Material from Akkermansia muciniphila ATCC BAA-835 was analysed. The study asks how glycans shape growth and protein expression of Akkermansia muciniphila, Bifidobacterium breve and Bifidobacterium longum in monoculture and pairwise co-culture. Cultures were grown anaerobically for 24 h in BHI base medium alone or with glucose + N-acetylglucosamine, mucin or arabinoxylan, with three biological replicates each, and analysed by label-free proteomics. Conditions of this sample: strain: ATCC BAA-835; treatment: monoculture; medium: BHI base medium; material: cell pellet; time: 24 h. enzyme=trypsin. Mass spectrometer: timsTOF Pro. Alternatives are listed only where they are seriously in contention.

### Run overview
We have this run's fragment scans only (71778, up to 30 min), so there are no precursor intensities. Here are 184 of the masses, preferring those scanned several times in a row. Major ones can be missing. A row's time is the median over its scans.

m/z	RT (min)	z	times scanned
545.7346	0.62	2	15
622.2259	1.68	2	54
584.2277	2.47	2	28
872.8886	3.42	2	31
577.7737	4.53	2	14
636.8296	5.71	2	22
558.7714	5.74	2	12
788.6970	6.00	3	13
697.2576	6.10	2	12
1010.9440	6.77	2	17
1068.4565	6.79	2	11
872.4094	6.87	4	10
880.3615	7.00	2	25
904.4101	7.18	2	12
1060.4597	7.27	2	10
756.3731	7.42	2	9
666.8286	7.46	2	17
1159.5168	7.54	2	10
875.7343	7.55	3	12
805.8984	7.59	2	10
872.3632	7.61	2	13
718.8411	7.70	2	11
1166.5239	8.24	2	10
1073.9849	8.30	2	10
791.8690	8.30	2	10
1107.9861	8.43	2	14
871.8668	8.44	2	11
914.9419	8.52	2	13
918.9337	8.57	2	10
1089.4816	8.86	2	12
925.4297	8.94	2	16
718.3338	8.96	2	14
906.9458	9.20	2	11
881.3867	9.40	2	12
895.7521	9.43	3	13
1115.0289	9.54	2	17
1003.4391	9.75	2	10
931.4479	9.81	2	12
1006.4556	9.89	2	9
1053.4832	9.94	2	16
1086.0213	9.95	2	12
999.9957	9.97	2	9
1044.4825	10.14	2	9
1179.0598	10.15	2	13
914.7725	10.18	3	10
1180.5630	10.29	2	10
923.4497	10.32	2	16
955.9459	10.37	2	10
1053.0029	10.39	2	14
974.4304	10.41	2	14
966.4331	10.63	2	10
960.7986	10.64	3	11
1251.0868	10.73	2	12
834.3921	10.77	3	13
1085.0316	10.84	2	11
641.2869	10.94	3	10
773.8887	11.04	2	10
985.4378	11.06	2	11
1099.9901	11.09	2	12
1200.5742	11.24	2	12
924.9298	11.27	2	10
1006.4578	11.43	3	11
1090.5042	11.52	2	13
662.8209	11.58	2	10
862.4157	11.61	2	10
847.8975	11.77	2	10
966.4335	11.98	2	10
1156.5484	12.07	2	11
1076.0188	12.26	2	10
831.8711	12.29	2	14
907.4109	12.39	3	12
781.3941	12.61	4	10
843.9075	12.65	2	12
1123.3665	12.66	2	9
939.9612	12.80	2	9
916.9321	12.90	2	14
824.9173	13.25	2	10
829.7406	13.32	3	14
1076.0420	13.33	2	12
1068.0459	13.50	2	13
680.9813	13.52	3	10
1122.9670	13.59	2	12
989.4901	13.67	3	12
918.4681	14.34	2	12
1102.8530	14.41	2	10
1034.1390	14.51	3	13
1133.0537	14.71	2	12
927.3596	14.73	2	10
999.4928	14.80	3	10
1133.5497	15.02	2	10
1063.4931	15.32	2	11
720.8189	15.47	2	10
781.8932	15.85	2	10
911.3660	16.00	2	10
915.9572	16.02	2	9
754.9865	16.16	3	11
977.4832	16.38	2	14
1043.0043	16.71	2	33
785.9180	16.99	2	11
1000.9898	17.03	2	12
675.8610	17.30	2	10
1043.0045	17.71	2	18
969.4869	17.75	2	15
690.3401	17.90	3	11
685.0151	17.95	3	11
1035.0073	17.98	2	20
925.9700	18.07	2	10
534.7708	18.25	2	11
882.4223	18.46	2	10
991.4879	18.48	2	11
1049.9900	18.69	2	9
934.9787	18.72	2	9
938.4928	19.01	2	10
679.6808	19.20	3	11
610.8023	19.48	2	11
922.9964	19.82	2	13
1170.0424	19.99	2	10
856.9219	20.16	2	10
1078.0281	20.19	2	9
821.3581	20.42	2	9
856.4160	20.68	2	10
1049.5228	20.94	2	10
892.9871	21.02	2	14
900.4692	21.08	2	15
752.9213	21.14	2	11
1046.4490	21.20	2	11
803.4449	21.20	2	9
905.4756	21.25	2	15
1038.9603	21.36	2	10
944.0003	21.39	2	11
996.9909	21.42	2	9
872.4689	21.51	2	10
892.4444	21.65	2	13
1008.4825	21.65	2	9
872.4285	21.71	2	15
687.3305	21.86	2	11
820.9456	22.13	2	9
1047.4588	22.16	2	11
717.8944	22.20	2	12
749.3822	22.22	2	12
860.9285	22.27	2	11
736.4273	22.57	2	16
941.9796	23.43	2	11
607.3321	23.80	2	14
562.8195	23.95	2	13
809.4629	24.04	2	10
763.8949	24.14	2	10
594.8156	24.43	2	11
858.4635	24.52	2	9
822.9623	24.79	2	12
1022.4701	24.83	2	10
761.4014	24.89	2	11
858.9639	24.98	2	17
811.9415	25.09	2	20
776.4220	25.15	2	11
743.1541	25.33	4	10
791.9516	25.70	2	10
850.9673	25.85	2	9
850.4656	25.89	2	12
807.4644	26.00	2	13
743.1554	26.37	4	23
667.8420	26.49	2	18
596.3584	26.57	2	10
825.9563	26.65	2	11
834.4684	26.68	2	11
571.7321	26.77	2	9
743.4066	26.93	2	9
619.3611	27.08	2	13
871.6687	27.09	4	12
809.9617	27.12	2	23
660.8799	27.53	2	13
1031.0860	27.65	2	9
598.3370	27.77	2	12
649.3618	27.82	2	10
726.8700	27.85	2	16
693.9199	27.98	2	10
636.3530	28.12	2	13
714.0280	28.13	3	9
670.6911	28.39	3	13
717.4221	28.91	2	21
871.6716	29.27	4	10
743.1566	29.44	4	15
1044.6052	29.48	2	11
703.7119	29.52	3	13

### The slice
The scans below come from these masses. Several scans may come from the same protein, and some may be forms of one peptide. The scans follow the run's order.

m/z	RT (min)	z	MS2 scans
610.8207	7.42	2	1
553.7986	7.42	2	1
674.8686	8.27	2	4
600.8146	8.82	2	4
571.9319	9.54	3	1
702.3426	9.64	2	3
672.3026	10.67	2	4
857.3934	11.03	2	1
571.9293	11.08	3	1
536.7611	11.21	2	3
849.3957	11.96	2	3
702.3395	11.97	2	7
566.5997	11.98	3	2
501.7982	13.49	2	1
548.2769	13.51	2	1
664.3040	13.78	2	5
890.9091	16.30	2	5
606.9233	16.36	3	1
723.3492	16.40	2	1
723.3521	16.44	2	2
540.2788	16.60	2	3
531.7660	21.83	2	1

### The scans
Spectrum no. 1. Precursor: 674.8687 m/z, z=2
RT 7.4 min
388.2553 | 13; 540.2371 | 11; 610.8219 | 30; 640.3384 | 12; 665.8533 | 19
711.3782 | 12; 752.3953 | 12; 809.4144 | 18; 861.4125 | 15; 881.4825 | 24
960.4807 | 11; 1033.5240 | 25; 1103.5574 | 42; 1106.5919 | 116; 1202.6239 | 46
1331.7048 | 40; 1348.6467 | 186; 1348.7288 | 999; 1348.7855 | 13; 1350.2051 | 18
Plausible peptides:
* KNPQGLAHDAAVK (high)
Ion assignments: 388.2553 y4, 610.8219 y12(2+), 640.3384 y6, 711.3782 y7, 881.4825 y9, 1103.5574 b11, 1106.5919 y11, 1202.6239 b12, 1348.7288 precursor

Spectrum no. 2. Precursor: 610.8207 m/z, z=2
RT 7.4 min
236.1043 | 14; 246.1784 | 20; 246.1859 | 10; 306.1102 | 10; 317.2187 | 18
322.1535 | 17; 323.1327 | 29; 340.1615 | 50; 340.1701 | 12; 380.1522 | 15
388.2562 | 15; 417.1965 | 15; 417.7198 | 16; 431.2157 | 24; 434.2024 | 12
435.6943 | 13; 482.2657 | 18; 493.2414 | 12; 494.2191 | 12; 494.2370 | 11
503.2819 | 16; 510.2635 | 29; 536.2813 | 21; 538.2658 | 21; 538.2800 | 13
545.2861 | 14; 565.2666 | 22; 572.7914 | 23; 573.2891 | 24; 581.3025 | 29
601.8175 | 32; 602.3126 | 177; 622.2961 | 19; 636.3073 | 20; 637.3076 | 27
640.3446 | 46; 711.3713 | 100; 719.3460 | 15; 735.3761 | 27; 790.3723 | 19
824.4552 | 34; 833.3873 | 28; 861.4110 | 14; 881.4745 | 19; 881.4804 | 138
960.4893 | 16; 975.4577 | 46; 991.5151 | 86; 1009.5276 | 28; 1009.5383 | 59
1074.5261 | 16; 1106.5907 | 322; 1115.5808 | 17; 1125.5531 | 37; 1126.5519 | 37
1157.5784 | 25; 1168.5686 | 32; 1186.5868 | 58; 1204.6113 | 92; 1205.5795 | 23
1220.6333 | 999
Compared with scan 1, the neutral mass is about 128.10 Da lighter. Shared peaks include scan 1's y4, y6, y7, y9 and y11. Shifted by that mass: that scan's b11 to 975.4577 (b10 here), b12 to 1074.5261 (b11 here).
Plausible peptides:
* NPQGLAHDAAVK (high)
Ion assignments: 246.1784 y2, 317.2187 y3, 322.1535 b3-H2O, 323.1327 b3-NH3, 340.1615 b3, 380.1522 b4-NH3, 388.2562 y4, 417.1965 b8(2+), 493.2414 b5-NH3, 503.2819 y5, 510.2635 b5, 545.2861 y11-NH3(2+), 581.3025 b6, 601.8175 precursor-H2O(2+), 602.3126 precursor-NH3(2+), 640.3446 y6, 711.3713 y7, 824.4552 y8, 833.3873 b8, 881.4804 y9, 975.4577 b10, 991.5151 y10-H2O, 1009.5383 y10, 1074.5261 b11, 1106.5907 y11, 1220.6333 precursor

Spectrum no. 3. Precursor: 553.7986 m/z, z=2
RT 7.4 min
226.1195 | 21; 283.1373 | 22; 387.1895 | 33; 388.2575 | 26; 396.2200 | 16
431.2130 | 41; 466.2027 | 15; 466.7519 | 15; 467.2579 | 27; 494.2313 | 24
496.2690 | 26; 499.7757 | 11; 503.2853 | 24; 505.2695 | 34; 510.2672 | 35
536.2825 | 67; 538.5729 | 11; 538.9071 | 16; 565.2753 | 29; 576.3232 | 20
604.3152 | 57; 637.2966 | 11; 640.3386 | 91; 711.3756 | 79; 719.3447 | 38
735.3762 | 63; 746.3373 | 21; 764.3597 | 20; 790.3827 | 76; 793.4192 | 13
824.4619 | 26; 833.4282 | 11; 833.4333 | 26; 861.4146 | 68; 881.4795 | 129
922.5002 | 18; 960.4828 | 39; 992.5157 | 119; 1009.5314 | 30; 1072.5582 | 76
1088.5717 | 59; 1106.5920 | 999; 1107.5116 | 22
Relative to scan 2, this peptide measures about 114.04 Da lighter. Shared peaks include scan 2's y4, y5, y6, y7, y8, y9 and y10. Shifted by that mass: scan 2's b3 to 226.1195 (b2 here), b5 to 396.2200 (b4 here), b6 to 467.2579 (b5 here), b8 to 719.3447 (b7 here), b10 to 861.4146 (b9 here).
Plausible peptides:
* PQGLAHDAAVK (high)
Ion assignments: 226.1195 b2, 283.1373 b3, 387.1895 b8-NH3(2+), 388.2575 y4, 396.2200 b4, 431.2130 b9(2+), 467.2579 b5, 496.2690 y10-H2O(2+), 503.2853 y5, 505.2695 y10(2+), 576.3232 a6, 604.3152 b6, 640.3386 y6, 711.3756 y7, 719.3447 b7, 790.3827 b8, 824.4619 y8, 833.4282 a9, 861.4146 b9, 881.4795 y9, 960.4828 b10, 992.5157 y10-NH3, 1009.5314 y10, 1106.5920 precursor

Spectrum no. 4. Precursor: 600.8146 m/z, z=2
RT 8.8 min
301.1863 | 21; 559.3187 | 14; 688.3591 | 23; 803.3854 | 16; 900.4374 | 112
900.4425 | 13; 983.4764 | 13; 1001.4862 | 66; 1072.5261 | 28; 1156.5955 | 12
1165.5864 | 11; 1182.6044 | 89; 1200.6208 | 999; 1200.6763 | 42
Plausible peptides:
* KATPDELEAAR (fairly high)
Ion assignments: 301.1863 b3, 559.3187 y5, 688.3591 y6, 803.3854 y7, 900.4425 y8, 983.4764 y9-H2O, 1001.4862 y9, 1072.5261 y10, 1200.6208 precursor

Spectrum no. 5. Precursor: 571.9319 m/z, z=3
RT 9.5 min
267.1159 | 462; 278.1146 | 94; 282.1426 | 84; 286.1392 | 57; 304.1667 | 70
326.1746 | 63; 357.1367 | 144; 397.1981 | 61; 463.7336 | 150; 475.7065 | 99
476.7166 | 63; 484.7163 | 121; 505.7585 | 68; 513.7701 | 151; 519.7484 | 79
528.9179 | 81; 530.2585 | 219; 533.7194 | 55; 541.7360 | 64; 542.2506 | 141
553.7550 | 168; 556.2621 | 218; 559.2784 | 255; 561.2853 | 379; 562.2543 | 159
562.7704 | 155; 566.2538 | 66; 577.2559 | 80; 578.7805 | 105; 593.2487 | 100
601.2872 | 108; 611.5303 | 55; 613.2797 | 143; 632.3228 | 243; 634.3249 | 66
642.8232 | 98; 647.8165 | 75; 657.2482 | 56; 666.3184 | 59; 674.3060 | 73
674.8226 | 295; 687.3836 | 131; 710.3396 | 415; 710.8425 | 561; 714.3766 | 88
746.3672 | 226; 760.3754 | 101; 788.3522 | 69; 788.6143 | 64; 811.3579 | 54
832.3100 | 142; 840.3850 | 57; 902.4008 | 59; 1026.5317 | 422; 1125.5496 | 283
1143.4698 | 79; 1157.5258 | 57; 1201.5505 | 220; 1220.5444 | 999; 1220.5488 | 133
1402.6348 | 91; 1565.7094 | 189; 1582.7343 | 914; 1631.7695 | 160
Plausible peptides:
* MYAKPETM[Oxidation]NAGDLEK (high)
Ion assignments: 267.1159 a2, 286.1392 internal GDL, 475.7065 b8-H2O(2+), 484.7163 b8(2+), 541.7360 b9(2+), 561.2853 y5, 562.2543 y10(2+), 566.2538 precursor-NH3(3+), 577.2559 b10(2+), 632.3228 y6, 642.8232 y12-CH4SO(2+), 666.3184 y12-NH3(2+), 674.8226 y12(2+), 710.3396 y13(2+), 710.8425 y13(2+) 13C, 746.3672 y7, 1220.5444 y11, 1402.6348 y13-NH3, 1565.7094 y14-NH3, 1582.7343 y14

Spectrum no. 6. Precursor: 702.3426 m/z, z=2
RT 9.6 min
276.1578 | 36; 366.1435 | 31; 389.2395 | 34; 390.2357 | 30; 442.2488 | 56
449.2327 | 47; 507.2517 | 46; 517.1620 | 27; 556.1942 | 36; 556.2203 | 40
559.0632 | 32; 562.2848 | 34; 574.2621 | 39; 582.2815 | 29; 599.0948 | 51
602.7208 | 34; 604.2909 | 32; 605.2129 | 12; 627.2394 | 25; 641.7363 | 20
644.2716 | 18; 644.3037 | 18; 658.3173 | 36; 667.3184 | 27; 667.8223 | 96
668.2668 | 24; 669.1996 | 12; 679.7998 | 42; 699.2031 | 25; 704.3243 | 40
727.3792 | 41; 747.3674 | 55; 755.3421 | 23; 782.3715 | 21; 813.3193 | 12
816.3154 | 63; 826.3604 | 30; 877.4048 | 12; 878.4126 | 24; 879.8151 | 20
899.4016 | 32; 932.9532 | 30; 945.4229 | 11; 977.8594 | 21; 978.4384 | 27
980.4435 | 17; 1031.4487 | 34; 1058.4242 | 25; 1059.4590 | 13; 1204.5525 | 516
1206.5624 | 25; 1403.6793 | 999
Plausible peptides:
* AKPETMNAGDLEK (high)
Ion assignments: 276.1578 y2, 389.2395 y3, 644.2716 internal PETMNA, 658.3173 b6, 755.3421 b7-NH3, 826.3604 b8-NH3, 877.4048 y8, 978.4384 y9, 1204.5525 y11, 1403.6793 precursor

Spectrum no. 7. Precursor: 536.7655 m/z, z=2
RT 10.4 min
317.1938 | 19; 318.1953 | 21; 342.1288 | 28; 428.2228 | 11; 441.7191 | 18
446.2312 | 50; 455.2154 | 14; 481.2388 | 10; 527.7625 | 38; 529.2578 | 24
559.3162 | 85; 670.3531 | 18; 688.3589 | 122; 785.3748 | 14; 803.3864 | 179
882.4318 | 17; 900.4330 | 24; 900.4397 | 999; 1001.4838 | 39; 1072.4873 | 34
Compared with scan 4, the neutral mass is about 128.10 Da lighter. Shared peaks include scan 4's y5, y6, y7, y8 and y9.
Plausible peptides:
* ATPDELEAAR (high)
Ion assignments: 317.1938 y3, 342.1288 internal PDE, 428.2228 y4-H2O, 441.7191 y8-H2O(2+), 446.2312 y4, 527.7625 precursor-H2O(2+), 559.3162 y5, 670.3531 y6-H2O, 688.3589 y6, 785.3748 y7-H2O, 803.3864 y7, 882.4318 y8-H2O, 900.4397 y8, 1001.4838 y9

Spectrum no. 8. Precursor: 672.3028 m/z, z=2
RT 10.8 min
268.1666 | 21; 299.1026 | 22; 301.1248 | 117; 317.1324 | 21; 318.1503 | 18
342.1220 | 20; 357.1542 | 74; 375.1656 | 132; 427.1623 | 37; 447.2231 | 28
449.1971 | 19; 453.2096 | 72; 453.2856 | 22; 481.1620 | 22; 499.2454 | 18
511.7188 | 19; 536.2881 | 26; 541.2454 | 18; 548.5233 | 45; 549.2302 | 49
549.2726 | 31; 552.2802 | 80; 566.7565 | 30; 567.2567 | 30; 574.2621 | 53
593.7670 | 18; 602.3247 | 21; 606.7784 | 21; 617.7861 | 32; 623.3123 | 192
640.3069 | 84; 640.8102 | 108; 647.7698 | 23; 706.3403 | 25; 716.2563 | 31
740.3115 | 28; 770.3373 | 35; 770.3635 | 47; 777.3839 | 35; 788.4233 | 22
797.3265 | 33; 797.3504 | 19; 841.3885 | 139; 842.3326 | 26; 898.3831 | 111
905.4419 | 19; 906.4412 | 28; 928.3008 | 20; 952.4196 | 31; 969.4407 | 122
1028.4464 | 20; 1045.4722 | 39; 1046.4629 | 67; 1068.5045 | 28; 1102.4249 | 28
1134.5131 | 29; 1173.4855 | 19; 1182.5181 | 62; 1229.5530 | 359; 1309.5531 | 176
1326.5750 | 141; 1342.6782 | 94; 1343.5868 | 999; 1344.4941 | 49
Plausible peptides:
* NPYQAM[Oxidation]AVYDR (high)
Ion assignments: 318.1503 internal M[Oxidation]AV, 357.1542 b3-H2O, 375.1656 b3, 453.2096 y3, 552.2802 y4, 566.7565 y9(2+), 567.2567 y9(2+) 13C, 574.2621 b5, 606.7784 y10-NH3(2+), 623.3123 y5, 640.3069 precursor-CH4SO(2+), 640.8102 precursor-CH4SO(2+) 13C, 770.3373 y6, 777.3839 y7-CH4SO, 841.3885 y7, 905.4419 y8-CH4SO, 952.4196 y8-NH3, 969.4407 y8, 1068.5045 y9-CH4SO, 1229.5530 y10

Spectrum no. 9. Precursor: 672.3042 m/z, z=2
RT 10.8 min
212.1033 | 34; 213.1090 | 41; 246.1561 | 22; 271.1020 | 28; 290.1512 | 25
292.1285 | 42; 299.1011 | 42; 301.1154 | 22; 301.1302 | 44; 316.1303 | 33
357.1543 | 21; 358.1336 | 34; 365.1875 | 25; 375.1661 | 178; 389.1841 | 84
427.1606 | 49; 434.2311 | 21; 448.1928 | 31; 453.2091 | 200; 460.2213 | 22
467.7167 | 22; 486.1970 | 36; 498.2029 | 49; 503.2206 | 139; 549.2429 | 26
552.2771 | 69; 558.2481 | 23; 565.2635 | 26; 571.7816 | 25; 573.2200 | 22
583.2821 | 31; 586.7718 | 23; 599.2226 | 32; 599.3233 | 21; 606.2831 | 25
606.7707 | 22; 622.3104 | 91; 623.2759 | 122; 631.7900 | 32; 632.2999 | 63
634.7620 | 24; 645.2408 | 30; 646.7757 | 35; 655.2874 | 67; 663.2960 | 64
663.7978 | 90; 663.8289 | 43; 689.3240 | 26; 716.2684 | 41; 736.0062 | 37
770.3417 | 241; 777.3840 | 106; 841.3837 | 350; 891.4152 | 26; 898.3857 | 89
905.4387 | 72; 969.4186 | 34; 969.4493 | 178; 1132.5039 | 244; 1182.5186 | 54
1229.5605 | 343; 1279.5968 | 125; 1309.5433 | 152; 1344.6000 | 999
The same precursor as scan 8 and at about the same time. Recurring here: that scan's b3, y3, y4, y6, y7, y8 and y10.
Plausible peptides:
* NPYQAM[Oxidation]AVYDR (high)
Ion assignments: 212.1033 b2, 290.1512 y2, 292.1285 internal YQ, 357.1543 b3-H2O, 358.1336 b3-NH3, 375.1661 b3, 389.1841 internal PYQ, 453.2091 y3, 460.2213 internal PYQA, 486.1970 b4-NH3, 503.2206 b4, 552.2771 y4, 558.2481 y9-NH3(2+), 606.2831 y5-NH3, 606.7707 y10-NH3(2+), 663.2960 precursor-H2O(2+), 663.7978 precursor-NH3(2+), 770.3417 y6, 777.3840 y7-CH4SO, 841.3837 y7, 891.4152 b8, 969.4493 y8, 1132.5039 y9, 1229.5605 y10

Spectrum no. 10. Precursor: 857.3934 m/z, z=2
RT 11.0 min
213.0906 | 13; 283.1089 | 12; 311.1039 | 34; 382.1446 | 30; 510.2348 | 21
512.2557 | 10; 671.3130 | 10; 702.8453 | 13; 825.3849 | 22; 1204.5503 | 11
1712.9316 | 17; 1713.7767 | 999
Plausible peptides:
* M[Oxidation]YAKPETMNAGDLEK (low)
Ion assignments: 283.1089 a2, 311.1039 b2, 382.1446 b3, 510.2348 b4, 1204.5503 y11, 1713.7767 precursor

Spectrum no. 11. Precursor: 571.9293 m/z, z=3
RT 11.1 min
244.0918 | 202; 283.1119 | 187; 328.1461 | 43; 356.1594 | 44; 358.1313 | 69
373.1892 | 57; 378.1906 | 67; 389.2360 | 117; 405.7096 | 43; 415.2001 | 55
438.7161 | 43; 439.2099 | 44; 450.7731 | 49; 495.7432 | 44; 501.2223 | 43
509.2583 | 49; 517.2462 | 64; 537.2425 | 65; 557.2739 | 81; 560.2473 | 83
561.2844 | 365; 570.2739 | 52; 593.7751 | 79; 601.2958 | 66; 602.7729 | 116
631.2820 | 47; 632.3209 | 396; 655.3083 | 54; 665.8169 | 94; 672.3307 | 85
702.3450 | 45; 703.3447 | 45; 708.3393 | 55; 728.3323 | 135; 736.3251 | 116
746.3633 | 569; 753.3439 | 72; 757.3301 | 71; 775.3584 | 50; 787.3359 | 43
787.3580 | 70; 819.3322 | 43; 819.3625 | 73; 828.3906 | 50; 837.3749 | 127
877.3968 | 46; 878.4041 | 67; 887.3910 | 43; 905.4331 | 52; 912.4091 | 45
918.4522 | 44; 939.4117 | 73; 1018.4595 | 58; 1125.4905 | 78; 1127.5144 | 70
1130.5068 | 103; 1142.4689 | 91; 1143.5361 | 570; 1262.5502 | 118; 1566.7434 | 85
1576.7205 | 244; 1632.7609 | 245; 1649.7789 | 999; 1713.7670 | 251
Same precursor as scan 5, but 2 min later. A modification may sit on another residue here, which would move the fragments between the two sites. Recurring here: that scan's y5, y6 and y7.
Plausible peptides:
* M[Oxidation]YAKPETMNAGDLEK (high)
Ion assignments: 244.0918 internal AGD, 283.1119 a2, 328.1461 internal PET, 358.1313 internal NAGD, 389.2360 y3, 439.2099 y8(2+), 561.2844 y5, 593.7751 y11-H2O(2+), 602.7729 y11(2+), 632.3209 y6, 672.3307 b6-CH4SO, 702.3450 y13(2+), 736.3251 b6, 746.3633 y7, 775.3584 y14-NH3(2+), 819.3625 b7-H2O, 837.3749 b7, 877.3968 y8, 1018.4595 b9-CH4SO, 1566.7434 y14, 1713.7670 precursor

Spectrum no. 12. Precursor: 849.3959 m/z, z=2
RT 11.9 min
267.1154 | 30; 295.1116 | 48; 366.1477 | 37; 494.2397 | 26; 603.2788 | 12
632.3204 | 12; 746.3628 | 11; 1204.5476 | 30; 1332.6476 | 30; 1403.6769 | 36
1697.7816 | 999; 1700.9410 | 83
Against scan 5, the neutral mass is about 16.00 Da lighter. Recurring here: that scan's y6 and y7. Shifted by that mass: that scan's y11 to 1204.5476.
Plausible peptides:
* MYAKPETMNAGDLEK (fairly high)
Ion assignments: 267.1154 a2, 295.1116 b2, 366.1477 b3, 494.2397 b4, 632.3204 y6, 746.3628 y7, 1204.5476 y11, 1332.6476 y12, 1403.6769 y13, 1697.7816 precursor

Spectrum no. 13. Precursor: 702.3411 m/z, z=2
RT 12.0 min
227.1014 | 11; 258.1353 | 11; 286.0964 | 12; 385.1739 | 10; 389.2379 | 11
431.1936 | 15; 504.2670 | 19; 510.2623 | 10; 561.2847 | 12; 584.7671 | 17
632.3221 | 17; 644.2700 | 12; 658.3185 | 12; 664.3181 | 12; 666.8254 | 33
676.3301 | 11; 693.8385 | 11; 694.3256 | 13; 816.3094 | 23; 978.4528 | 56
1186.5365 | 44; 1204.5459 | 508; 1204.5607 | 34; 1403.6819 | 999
The same precursor as scan 6, but 2 min later. Recurring here: that scan's b6, y3, y9 and y11.
Plausible peptides:
* AKPETMNAGDLEK (high)
Ion assignments: 389.2379 y3, 504.2670 y4, 561.2847 y5, 632.3221 y6, 644.2700 internal PETMNA, 658.3185 b6, 666.8254 y12(2+), 978.4528 y9, 1186.5365 y11-H2O, 1204.5459 y11, 1403.6819 precursor

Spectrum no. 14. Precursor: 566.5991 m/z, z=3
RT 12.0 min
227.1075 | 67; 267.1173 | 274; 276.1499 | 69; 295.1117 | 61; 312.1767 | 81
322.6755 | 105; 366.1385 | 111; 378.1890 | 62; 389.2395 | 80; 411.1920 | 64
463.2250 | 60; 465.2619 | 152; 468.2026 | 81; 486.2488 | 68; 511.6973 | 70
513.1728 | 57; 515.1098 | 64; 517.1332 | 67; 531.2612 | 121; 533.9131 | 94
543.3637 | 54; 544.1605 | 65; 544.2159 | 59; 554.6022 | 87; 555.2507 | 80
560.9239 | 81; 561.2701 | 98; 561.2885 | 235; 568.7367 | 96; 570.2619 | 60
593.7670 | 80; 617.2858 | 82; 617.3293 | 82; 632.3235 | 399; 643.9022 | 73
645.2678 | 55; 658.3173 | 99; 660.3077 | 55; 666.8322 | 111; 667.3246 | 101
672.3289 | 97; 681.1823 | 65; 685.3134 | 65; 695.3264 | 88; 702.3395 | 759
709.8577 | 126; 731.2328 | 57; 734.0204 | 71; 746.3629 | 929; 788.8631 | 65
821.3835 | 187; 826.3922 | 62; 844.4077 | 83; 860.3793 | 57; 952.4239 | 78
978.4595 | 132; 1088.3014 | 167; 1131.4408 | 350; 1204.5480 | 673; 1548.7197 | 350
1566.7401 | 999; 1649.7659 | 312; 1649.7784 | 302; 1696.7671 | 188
The same neutral mass as scan 12, at another charge and at about the same time. Recurring here: that scan's b2, y6, y7 and y11.
Plausible peptides:
* MYAKPETMNAGDLEK (high)
Ion assignments: 267.1173 a2, 276.1499 y2, 295.1117 b2, 389.2395 y3, 411.1920 b7(2+), 468.2026 b8-NH3(2+), 486.2488 y4-H2O, 560.9239 precursor-NH3(3+), 561.2885 y5, 593.7670 y11-H2O(2+), 632.3235 y6, 658.3173 y12-NH3(2+), 666.8322 y12(2+), 702.3395 y13(2+), 746.3629 y7, 821.3835 b7, 860.3793 y8-NH3, 952.4239 b8, 978.4595 y9, 1204.5480 y11, 1548.7197 y14-H2O, 1566.7401 y14

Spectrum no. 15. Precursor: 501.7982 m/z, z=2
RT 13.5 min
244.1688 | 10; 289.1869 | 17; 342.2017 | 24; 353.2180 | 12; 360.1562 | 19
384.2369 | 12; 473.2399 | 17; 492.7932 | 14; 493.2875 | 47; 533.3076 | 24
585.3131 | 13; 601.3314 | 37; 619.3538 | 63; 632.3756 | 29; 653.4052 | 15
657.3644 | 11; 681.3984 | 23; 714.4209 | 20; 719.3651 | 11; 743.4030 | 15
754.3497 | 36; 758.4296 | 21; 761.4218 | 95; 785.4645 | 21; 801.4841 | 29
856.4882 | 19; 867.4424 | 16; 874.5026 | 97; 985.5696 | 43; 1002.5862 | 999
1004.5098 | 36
Plausible peptides:
* KLEVMIAAK (fairly high)
Ion assignments: 289.1869 y3, 342.2017 internal LEV, 353.2180 b3-H2O, 360.1562 internal EVM, 473.2399 internal LEVM, 492.7932 precursor-H2O(2+), 493.2875 precursor-NH3(2+), 533.3076 y5, 601.3314 b5, 632.3756 y6, 714.4209 b6, 743.4030 y7-H2O, 761.4218 y7, 785.4645 b7, 856.4882 b8, 874.5026 y8

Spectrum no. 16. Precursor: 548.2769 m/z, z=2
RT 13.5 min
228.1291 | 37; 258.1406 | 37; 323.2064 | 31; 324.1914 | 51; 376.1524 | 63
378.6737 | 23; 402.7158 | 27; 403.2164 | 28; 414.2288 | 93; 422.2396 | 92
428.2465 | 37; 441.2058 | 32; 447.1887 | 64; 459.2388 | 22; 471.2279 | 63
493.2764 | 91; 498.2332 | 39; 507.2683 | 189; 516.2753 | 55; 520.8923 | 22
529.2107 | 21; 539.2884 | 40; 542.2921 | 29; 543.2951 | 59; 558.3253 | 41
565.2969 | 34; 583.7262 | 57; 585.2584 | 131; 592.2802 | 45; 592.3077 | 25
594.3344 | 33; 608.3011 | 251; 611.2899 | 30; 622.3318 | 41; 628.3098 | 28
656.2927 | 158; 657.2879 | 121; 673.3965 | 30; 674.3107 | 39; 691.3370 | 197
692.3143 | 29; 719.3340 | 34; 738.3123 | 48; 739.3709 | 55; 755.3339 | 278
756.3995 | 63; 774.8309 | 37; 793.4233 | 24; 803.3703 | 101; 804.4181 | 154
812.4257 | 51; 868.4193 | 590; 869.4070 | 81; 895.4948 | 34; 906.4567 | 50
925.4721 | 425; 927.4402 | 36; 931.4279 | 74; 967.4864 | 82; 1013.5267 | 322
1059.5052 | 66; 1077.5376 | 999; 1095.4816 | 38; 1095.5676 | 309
Plausible peptides:
* QVLM[Oxidation]DAFQK (high)
Ion assignments: 258.1406 y2-NH3, 323.2064 b3-H2O, 324.1914 b3-NH3, 376.1524 internal LM[Oxidation]D, 422.2396 y3, 447.1887 internal LM[Oxidation]DA, 471.2279 b4-NH3, 493.2764 y4, 516.2753 precursor-CH4SO(2+), 608.3011 y5, 657.2879 b6-NH3, 674.3107 b6, 691.3370 y6-CH4SO, 738.3123 y6-NH3, 755.3339 y6, 803.3703 b7-H2O, 804.4181 y7-CH4SO, 868.4193 y7, 931.4279 b8-H2O, 967.4864 y8

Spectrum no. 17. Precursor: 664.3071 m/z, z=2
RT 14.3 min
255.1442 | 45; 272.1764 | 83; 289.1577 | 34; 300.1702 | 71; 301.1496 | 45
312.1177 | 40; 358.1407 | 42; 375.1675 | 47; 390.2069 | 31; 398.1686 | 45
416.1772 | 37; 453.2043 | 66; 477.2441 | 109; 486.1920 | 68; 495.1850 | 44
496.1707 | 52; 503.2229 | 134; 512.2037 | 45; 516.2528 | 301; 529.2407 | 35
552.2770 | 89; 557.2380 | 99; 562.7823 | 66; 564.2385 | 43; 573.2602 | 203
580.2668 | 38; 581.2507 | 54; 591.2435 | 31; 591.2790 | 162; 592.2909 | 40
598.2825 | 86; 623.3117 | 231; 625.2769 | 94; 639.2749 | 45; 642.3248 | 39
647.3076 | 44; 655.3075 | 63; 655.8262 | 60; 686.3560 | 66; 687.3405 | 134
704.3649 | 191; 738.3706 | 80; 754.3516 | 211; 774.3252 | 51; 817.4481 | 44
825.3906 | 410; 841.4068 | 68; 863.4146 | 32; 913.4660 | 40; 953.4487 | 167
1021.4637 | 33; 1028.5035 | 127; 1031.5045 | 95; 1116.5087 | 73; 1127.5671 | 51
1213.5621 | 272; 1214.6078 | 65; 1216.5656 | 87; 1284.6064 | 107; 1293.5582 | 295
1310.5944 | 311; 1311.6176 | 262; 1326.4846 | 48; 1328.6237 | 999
Relative to scan 8, the neutral mass is about 15.99 Da lighter. Recurring here: that scan's b3, y3, y4 and y5. Moved by the same mass: scan 8's y6 to 754.3516, y7 to 825.3906, y8 to 953.4487, y10 to 1213.5621.
Plausible peptides:
* NPYQAMAVYDR (high)
Ion assignments: 358.1407 b3-NH3, 375.1675 b3, 453.2043 y3, 486.1920 b4-NH3, 503.2229 b4, 552.2770 y4, 557.2380 b5-NH3, 598.2825 y10-H2O(2+), 623.3117 y5, 754.3516 y6, 825.3906 y7, 953.4487 y8, 1116.5087 y9, 1213.5621 y10

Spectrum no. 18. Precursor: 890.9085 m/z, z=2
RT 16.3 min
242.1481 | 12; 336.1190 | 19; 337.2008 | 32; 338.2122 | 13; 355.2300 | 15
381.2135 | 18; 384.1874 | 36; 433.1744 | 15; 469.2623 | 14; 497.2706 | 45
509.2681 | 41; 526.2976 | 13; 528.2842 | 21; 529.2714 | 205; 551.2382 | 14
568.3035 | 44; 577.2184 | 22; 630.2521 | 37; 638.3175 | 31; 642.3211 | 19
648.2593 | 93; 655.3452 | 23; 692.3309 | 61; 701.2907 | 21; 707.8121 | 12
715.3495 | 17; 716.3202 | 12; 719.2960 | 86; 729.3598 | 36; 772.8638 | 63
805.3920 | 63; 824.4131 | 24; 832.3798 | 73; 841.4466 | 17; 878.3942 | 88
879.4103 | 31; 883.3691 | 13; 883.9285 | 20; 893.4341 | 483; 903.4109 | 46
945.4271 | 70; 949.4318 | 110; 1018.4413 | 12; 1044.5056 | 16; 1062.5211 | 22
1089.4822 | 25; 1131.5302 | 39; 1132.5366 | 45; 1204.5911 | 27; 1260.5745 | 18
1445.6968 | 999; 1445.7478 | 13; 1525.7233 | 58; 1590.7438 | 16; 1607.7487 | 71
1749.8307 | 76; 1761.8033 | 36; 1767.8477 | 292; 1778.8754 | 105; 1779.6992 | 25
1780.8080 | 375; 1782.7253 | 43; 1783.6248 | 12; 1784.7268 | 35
Plausible peptides:
* DGYPGSAALADAYPDAAR (high)
Ion assignments: 336.1190 b3, 384.1874 internal PGSAA, 433.1744 b4, 497.2706 internal PGSAAL, 529.2714 y5, 577.2184 b6, 630.2521 b7-H2O, 648.2593 b7, 692.3309 y6, 701.2907 b8-H2O, 719.2960 b8, 832.3798 b9, 878.3942 y8, 903.4109 b10, 949.4318 y9, 1018.4413 b11, 1044.5056 y10-H2O, 1062.5211 y10, 1089.4822 b12, 1204.5911 y12, 1445.6968 y15, 1590.7438 y16-H2O, 1780.8080 precursor

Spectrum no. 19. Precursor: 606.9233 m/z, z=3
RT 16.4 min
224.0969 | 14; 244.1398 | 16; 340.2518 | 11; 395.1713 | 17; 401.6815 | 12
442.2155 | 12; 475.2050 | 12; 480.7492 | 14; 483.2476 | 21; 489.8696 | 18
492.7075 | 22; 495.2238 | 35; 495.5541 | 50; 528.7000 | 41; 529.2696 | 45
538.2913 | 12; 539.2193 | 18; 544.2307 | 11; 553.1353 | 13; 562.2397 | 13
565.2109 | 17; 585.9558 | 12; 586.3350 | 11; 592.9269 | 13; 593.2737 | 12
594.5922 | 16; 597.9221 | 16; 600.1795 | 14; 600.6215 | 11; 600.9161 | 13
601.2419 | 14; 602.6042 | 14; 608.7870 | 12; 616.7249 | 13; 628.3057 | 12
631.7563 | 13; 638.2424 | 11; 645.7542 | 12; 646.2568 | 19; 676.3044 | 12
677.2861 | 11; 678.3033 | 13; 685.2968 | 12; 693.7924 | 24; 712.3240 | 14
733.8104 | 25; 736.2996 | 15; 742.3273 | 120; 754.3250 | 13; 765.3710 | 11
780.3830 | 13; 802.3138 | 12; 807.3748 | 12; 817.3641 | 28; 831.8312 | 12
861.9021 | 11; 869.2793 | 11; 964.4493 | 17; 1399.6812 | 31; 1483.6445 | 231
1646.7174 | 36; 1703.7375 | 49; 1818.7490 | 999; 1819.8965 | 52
Plausible peptides:
* DGYPGSAALADAYPDAAR, carrying a calcium ion in place of two protons (+37.947 Da) at an undetermined site (very low)
Ion assignments: 495.2238 y15(3+), 495.5541 y15(3+) 13C, 529.2696 y5, 600.9161 precursor-H2O(3+), 601.2419 precursor-NH3(3+), 685.2968 y14-NH3(2+), 693.7924 y14(2+), 733.8104 y15-NH3(2+), 742.3273 y15(2+), 1483.6445 y15, 1646.7174 y16, 1703.7375 y17, 1818.7490 precursor

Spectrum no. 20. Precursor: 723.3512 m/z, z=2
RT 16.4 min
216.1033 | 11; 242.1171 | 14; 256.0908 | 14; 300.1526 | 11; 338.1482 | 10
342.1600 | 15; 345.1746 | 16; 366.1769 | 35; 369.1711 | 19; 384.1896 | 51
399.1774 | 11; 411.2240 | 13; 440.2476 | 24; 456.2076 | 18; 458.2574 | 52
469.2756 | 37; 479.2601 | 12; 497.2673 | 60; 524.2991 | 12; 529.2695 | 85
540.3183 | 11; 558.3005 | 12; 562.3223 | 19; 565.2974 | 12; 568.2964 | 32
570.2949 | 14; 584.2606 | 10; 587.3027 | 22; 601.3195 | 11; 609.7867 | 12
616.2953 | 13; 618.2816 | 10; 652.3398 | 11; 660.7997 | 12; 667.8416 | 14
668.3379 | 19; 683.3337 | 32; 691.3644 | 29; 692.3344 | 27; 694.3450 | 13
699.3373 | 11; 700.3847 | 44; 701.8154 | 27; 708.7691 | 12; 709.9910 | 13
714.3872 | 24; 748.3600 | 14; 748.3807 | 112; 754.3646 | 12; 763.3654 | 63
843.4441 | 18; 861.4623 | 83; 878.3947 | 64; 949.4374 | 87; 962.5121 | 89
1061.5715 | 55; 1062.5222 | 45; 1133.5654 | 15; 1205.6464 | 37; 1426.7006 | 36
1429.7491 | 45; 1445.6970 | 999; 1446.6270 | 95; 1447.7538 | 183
Relative to scan 18, this peptide measures about 335.11 Da lighter. Shared peaks include that scan's y5, y6, y8, y9 and y10. Moved by the same mass: scan 18's b8 to 384.1896 (b5 here), b9 to 497.2673 (b6 here), b11 to 683.3337 (b8 here), b12 to 754.3646 (b9 here).
Plausible peptides:
* PGSAALADAYPDAAR (high)
Ion assignments: 242.1171 b3, 366.1769 b5-H2O, 384.1896 b5, 469.2756 a6, 479.2601 b6-H2O, 497.2673 b6, 529.2695 y5, 683.3337 b8, 692.3344 y6, 754.3646 b9, 763.3654 y7, 878.3947 y8, 949.4374 y9, 1062.5222 y10, 1133.5654 y11, 1445.6970 precursor

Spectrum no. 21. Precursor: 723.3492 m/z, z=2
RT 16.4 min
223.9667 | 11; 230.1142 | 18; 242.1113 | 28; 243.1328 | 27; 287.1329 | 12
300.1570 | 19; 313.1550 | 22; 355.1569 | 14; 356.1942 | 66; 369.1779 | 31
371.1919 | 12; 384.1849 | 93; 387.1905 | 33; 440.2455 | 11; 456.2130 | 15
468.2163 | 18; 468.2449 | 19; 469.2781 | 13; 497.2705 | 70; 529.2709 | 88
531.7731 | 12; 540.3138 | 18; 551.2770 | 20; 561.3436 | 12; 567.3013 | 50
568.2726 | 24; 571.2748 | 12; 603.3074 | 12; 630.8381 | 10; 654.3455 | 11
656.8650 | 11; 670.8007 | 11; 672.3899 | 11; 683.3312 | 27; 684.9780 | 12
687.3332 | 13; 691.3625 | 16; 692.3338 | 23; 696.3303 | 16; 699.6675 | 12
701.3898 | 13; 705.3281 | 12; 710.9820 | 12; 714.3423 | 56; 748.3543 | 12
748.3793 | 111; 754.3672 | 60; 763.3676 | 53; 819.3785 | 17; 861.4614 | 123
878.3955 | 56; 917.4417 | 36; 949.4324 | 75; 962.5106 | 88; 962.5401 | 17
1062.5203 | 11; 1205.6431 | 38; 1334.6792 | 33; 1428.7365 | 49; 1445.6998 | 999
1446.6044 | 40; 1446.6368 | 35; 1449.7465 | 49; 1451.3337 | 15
The same precursor as scan 20 and at about the same time. The peaks in common include scan 20's b8, b9, y5, y6, y7, y8, y9 and y10.
Plausible peptides:
* PGSAALADAYPDAAR (high)
Ion assignments: 230.1142 internal SAA, 242.1113 b3, 287.1329 internal GSAA, 313.1550 b4, 355.1569 internal PDAA, 356.1942 a5, 371.1919 internal ALAD, 384.1849 b5, 469.2781 a6, 497.2705 b6, 529.2709 y5, 531.7731 y10(2+), 683.3312 b8, 692.3338 y6, 714.3423 precursor-H2O(2+), 754.3672 b9, 763.3676 y7, 878.3955 y8, 917.4417 b10, 949.4324 y9, 1062.5203 y10, 1445.6998 precursor

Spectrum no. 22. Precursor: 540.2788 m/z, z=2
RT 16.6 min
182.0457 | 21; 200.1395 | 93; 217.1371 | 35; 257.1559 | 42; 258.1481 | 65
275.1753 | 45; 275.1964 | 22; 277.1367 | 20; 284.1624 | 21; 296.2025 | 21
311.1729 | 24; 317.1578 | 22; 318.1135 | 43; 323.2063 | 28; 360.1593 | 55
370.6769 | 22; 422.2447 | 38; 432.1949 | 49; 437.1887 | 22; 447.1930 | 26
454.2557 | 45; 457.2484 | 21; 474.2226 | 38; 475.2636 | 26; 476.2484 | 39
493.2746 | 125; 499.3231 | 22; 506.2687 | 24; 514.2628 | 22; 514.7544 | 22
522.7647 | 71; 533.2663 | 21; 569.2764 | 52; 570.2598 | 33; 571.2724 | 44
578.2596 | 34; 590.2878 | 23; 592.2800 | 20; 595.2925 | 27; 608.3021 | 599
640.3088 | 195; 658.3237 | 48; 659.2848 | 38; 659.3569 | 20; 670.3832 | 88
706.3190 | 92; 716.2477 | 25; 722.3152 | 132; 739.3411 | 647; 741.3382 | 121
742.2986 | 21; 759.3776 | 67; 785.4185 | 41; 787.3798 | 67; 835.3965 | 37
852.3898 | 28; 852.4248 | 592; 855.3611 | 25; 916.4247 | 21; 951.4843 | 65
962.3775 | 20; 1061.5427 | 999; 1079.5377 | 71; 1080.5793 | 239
Compared with scan 16, the neutral mass is about 16.00 Da lighter. Shared peaks include scan 16's y3, y4 and y5. Moved by the same mass: that scan's b6 to 658.3237, y6 to 739.3411, y7 to 852.4248, y8 to 951.4843.
Plausible peptides:
* QVLMDAFQK (high)
Ion assignments: 200.1395 a2, 258.1481 y2-NH3, 275.1753 y2, 323.2063 b3-H2O, 360.1593 internal LMD, 422.2447 y3, 454.2557 b4-H2O, 475.2636 y4-H2O, 476.2484 y8(2+), 493.2746 y4, 569.2764 b5-H2O, 570.2598 b5-NH3, 590.2878 y5-H2O, 608.3021 y5, 640.3088 b6-H2O, 658.3237 b6, 722.3152 y6-NH3, 739.3411 y6, 787.3798 b7-H2O, 835.3965 y7-NH3, 852.4248 y7, 916.4247 b8-NH3, 951.4843 y8

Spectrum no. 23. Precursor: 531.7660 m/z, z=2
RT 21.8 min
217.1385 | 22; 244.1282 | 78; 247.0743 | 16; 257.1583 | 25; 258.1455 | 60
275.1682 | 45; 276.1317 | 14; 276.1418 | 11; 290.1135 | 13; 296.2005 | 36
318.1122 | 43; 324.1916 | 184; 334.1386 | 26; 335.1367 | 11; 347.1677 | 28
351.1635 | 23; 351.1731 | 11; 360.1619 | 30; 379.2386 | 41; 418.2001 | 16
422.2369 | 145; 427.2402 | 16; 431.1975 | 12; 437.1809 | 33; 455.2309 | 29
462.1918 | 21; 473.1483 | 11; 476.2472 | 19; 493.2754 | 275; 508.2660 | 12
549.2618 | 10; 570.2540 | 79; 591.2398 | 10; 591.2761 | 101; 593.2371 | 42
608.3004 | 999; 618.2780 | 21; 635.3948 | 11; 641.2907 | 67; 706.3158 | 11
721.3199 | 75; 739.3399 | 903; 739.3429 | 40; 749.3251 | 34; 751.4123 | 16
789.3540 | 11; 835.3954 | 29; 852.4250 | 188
Against scan 22, this peptide measures about 17.03 Da lighter. Shared peaks include that scan's y2, y3, y4, y5, y6, y7 and y8(2+). Shifted by that mass: scan 22's b6 to 641.2907.
Plausible peptides:
* [Gln->pyro-Glu]-QVLMDAFQK (high)
Ion assignments: 247.0743 internal MD, 257.1583 y2-H2O, 258.1455 y2-NH3, 275.1682 y2, 276.1317 internal FQ, 296.2005 a3, 318.1122 internal MDA, 324.1916 b3, 334.1386 internal DAF, 347.1677 internal AFQ, 418.2001 y7-NH3(2+), 422.2369 y3, 455.2309 b4, 476.2472 y8(2+), 493.2754 y4, 570.2540 b5, 591.2761 y5-NH3, 608.3004 y5, 641.2907 b6, 721.3199 y6-H2O, 739.3429 y6, 835.3954 y7-NH3, 852.4250 y7

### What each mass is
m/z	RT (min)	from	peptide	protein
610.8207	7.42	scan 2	NPQGLAHDAAVK	Uncharacterized protein (B2UL22)
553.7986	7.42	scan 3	PQGLAHDAAVK	Uncharacterized protein (B2UL22)
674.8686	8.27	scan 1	KNPQGLAHDAAVK	Uncharacterized protein (B2UL22)
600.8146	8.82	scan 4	KATPDELEAAR	Uncharacterized protein (B2UL22)
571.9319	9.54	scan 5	MYAKPETM[Oxidation]NAGDLEK	Uncharacterized protein (B2UL22)
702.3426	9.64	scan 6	AKPETMNAGDLEK	Uncharacterized protein (B2UL22)
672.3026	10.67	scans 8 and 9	NPYQAM[Oxidation]AVYDR	Uncharacterized protein (B2UL22)
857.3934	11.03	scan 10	M[Oxidation]YAKPETMNAGDLEK (uncertain)	Uncharacterized protein (B2UL22), if the peptide is right
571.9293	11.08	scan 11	M[Oxidation]YAKPETMNAGDLEK	Uncharacterized protein (B2UL22)
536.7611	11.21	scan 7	ATPDELEAAR	Uncharacterized protein (B2UL22)
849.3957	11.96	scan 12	MYAKPETMNAGDLEK	Uncharacterized protein (B2UL22)
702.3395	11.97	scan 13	AKPETMNAGDLEK	Uncharacterized protein (B2UL22)
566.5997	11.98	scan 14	MYAKPETMNAGDLEK	Uncharacterized protein (B2UL22)
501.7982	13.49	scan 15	KLEVMIAAK	Uncharacterized protein (B2UL22)
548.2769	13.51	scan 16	QVLM[Oxidation]DAFQK	Uncharacterized protein (B2UL22)
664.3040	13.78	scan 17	NPYQAMAVYDR	Uncharacterized protein (B2UL22)
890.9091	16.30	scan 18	DGYPGSAALADAYPDAAR	Uncharacterized protein (B2UL22)
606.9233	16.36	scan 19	DGYPGSAALADAYPDAAR and a calcium ion in place of two protons (+37.947 Da), position not fixed by the fragments (only a guess)	Uncharacterized protein (B2UL22), if the peptide is right
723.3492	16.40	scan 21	PGSAALADAYPDAAR	Uncharacterized protein (B2UL22)
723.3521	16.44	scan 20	PGSAALADAYPDAAR	Uncharacterized protein (B2UL22)
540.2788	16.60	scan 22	QVLMDAFQK	Uncharacterized protein (B2UL22)
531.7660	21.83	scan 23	[Gln->pyro-Glu]-QVLMDAFQK	Uncharacterized protein (B2UL22)

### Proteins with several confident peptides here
- Scans 1, 2, 3, 4, 5, 6, 7, 8, 9, 11, 12, 13, 14, 15, 16, 17, 18, 20, 21, 22 and 23: 12 peptides of Uncharacterized protein (Amuc_1473, B2UL22). These scans cover residues 68-78, 82-96, 107-119, 173-183, 186-203, 211-219 and 249-257 of its 408 residues. Scans 10 and 19 may belong here too.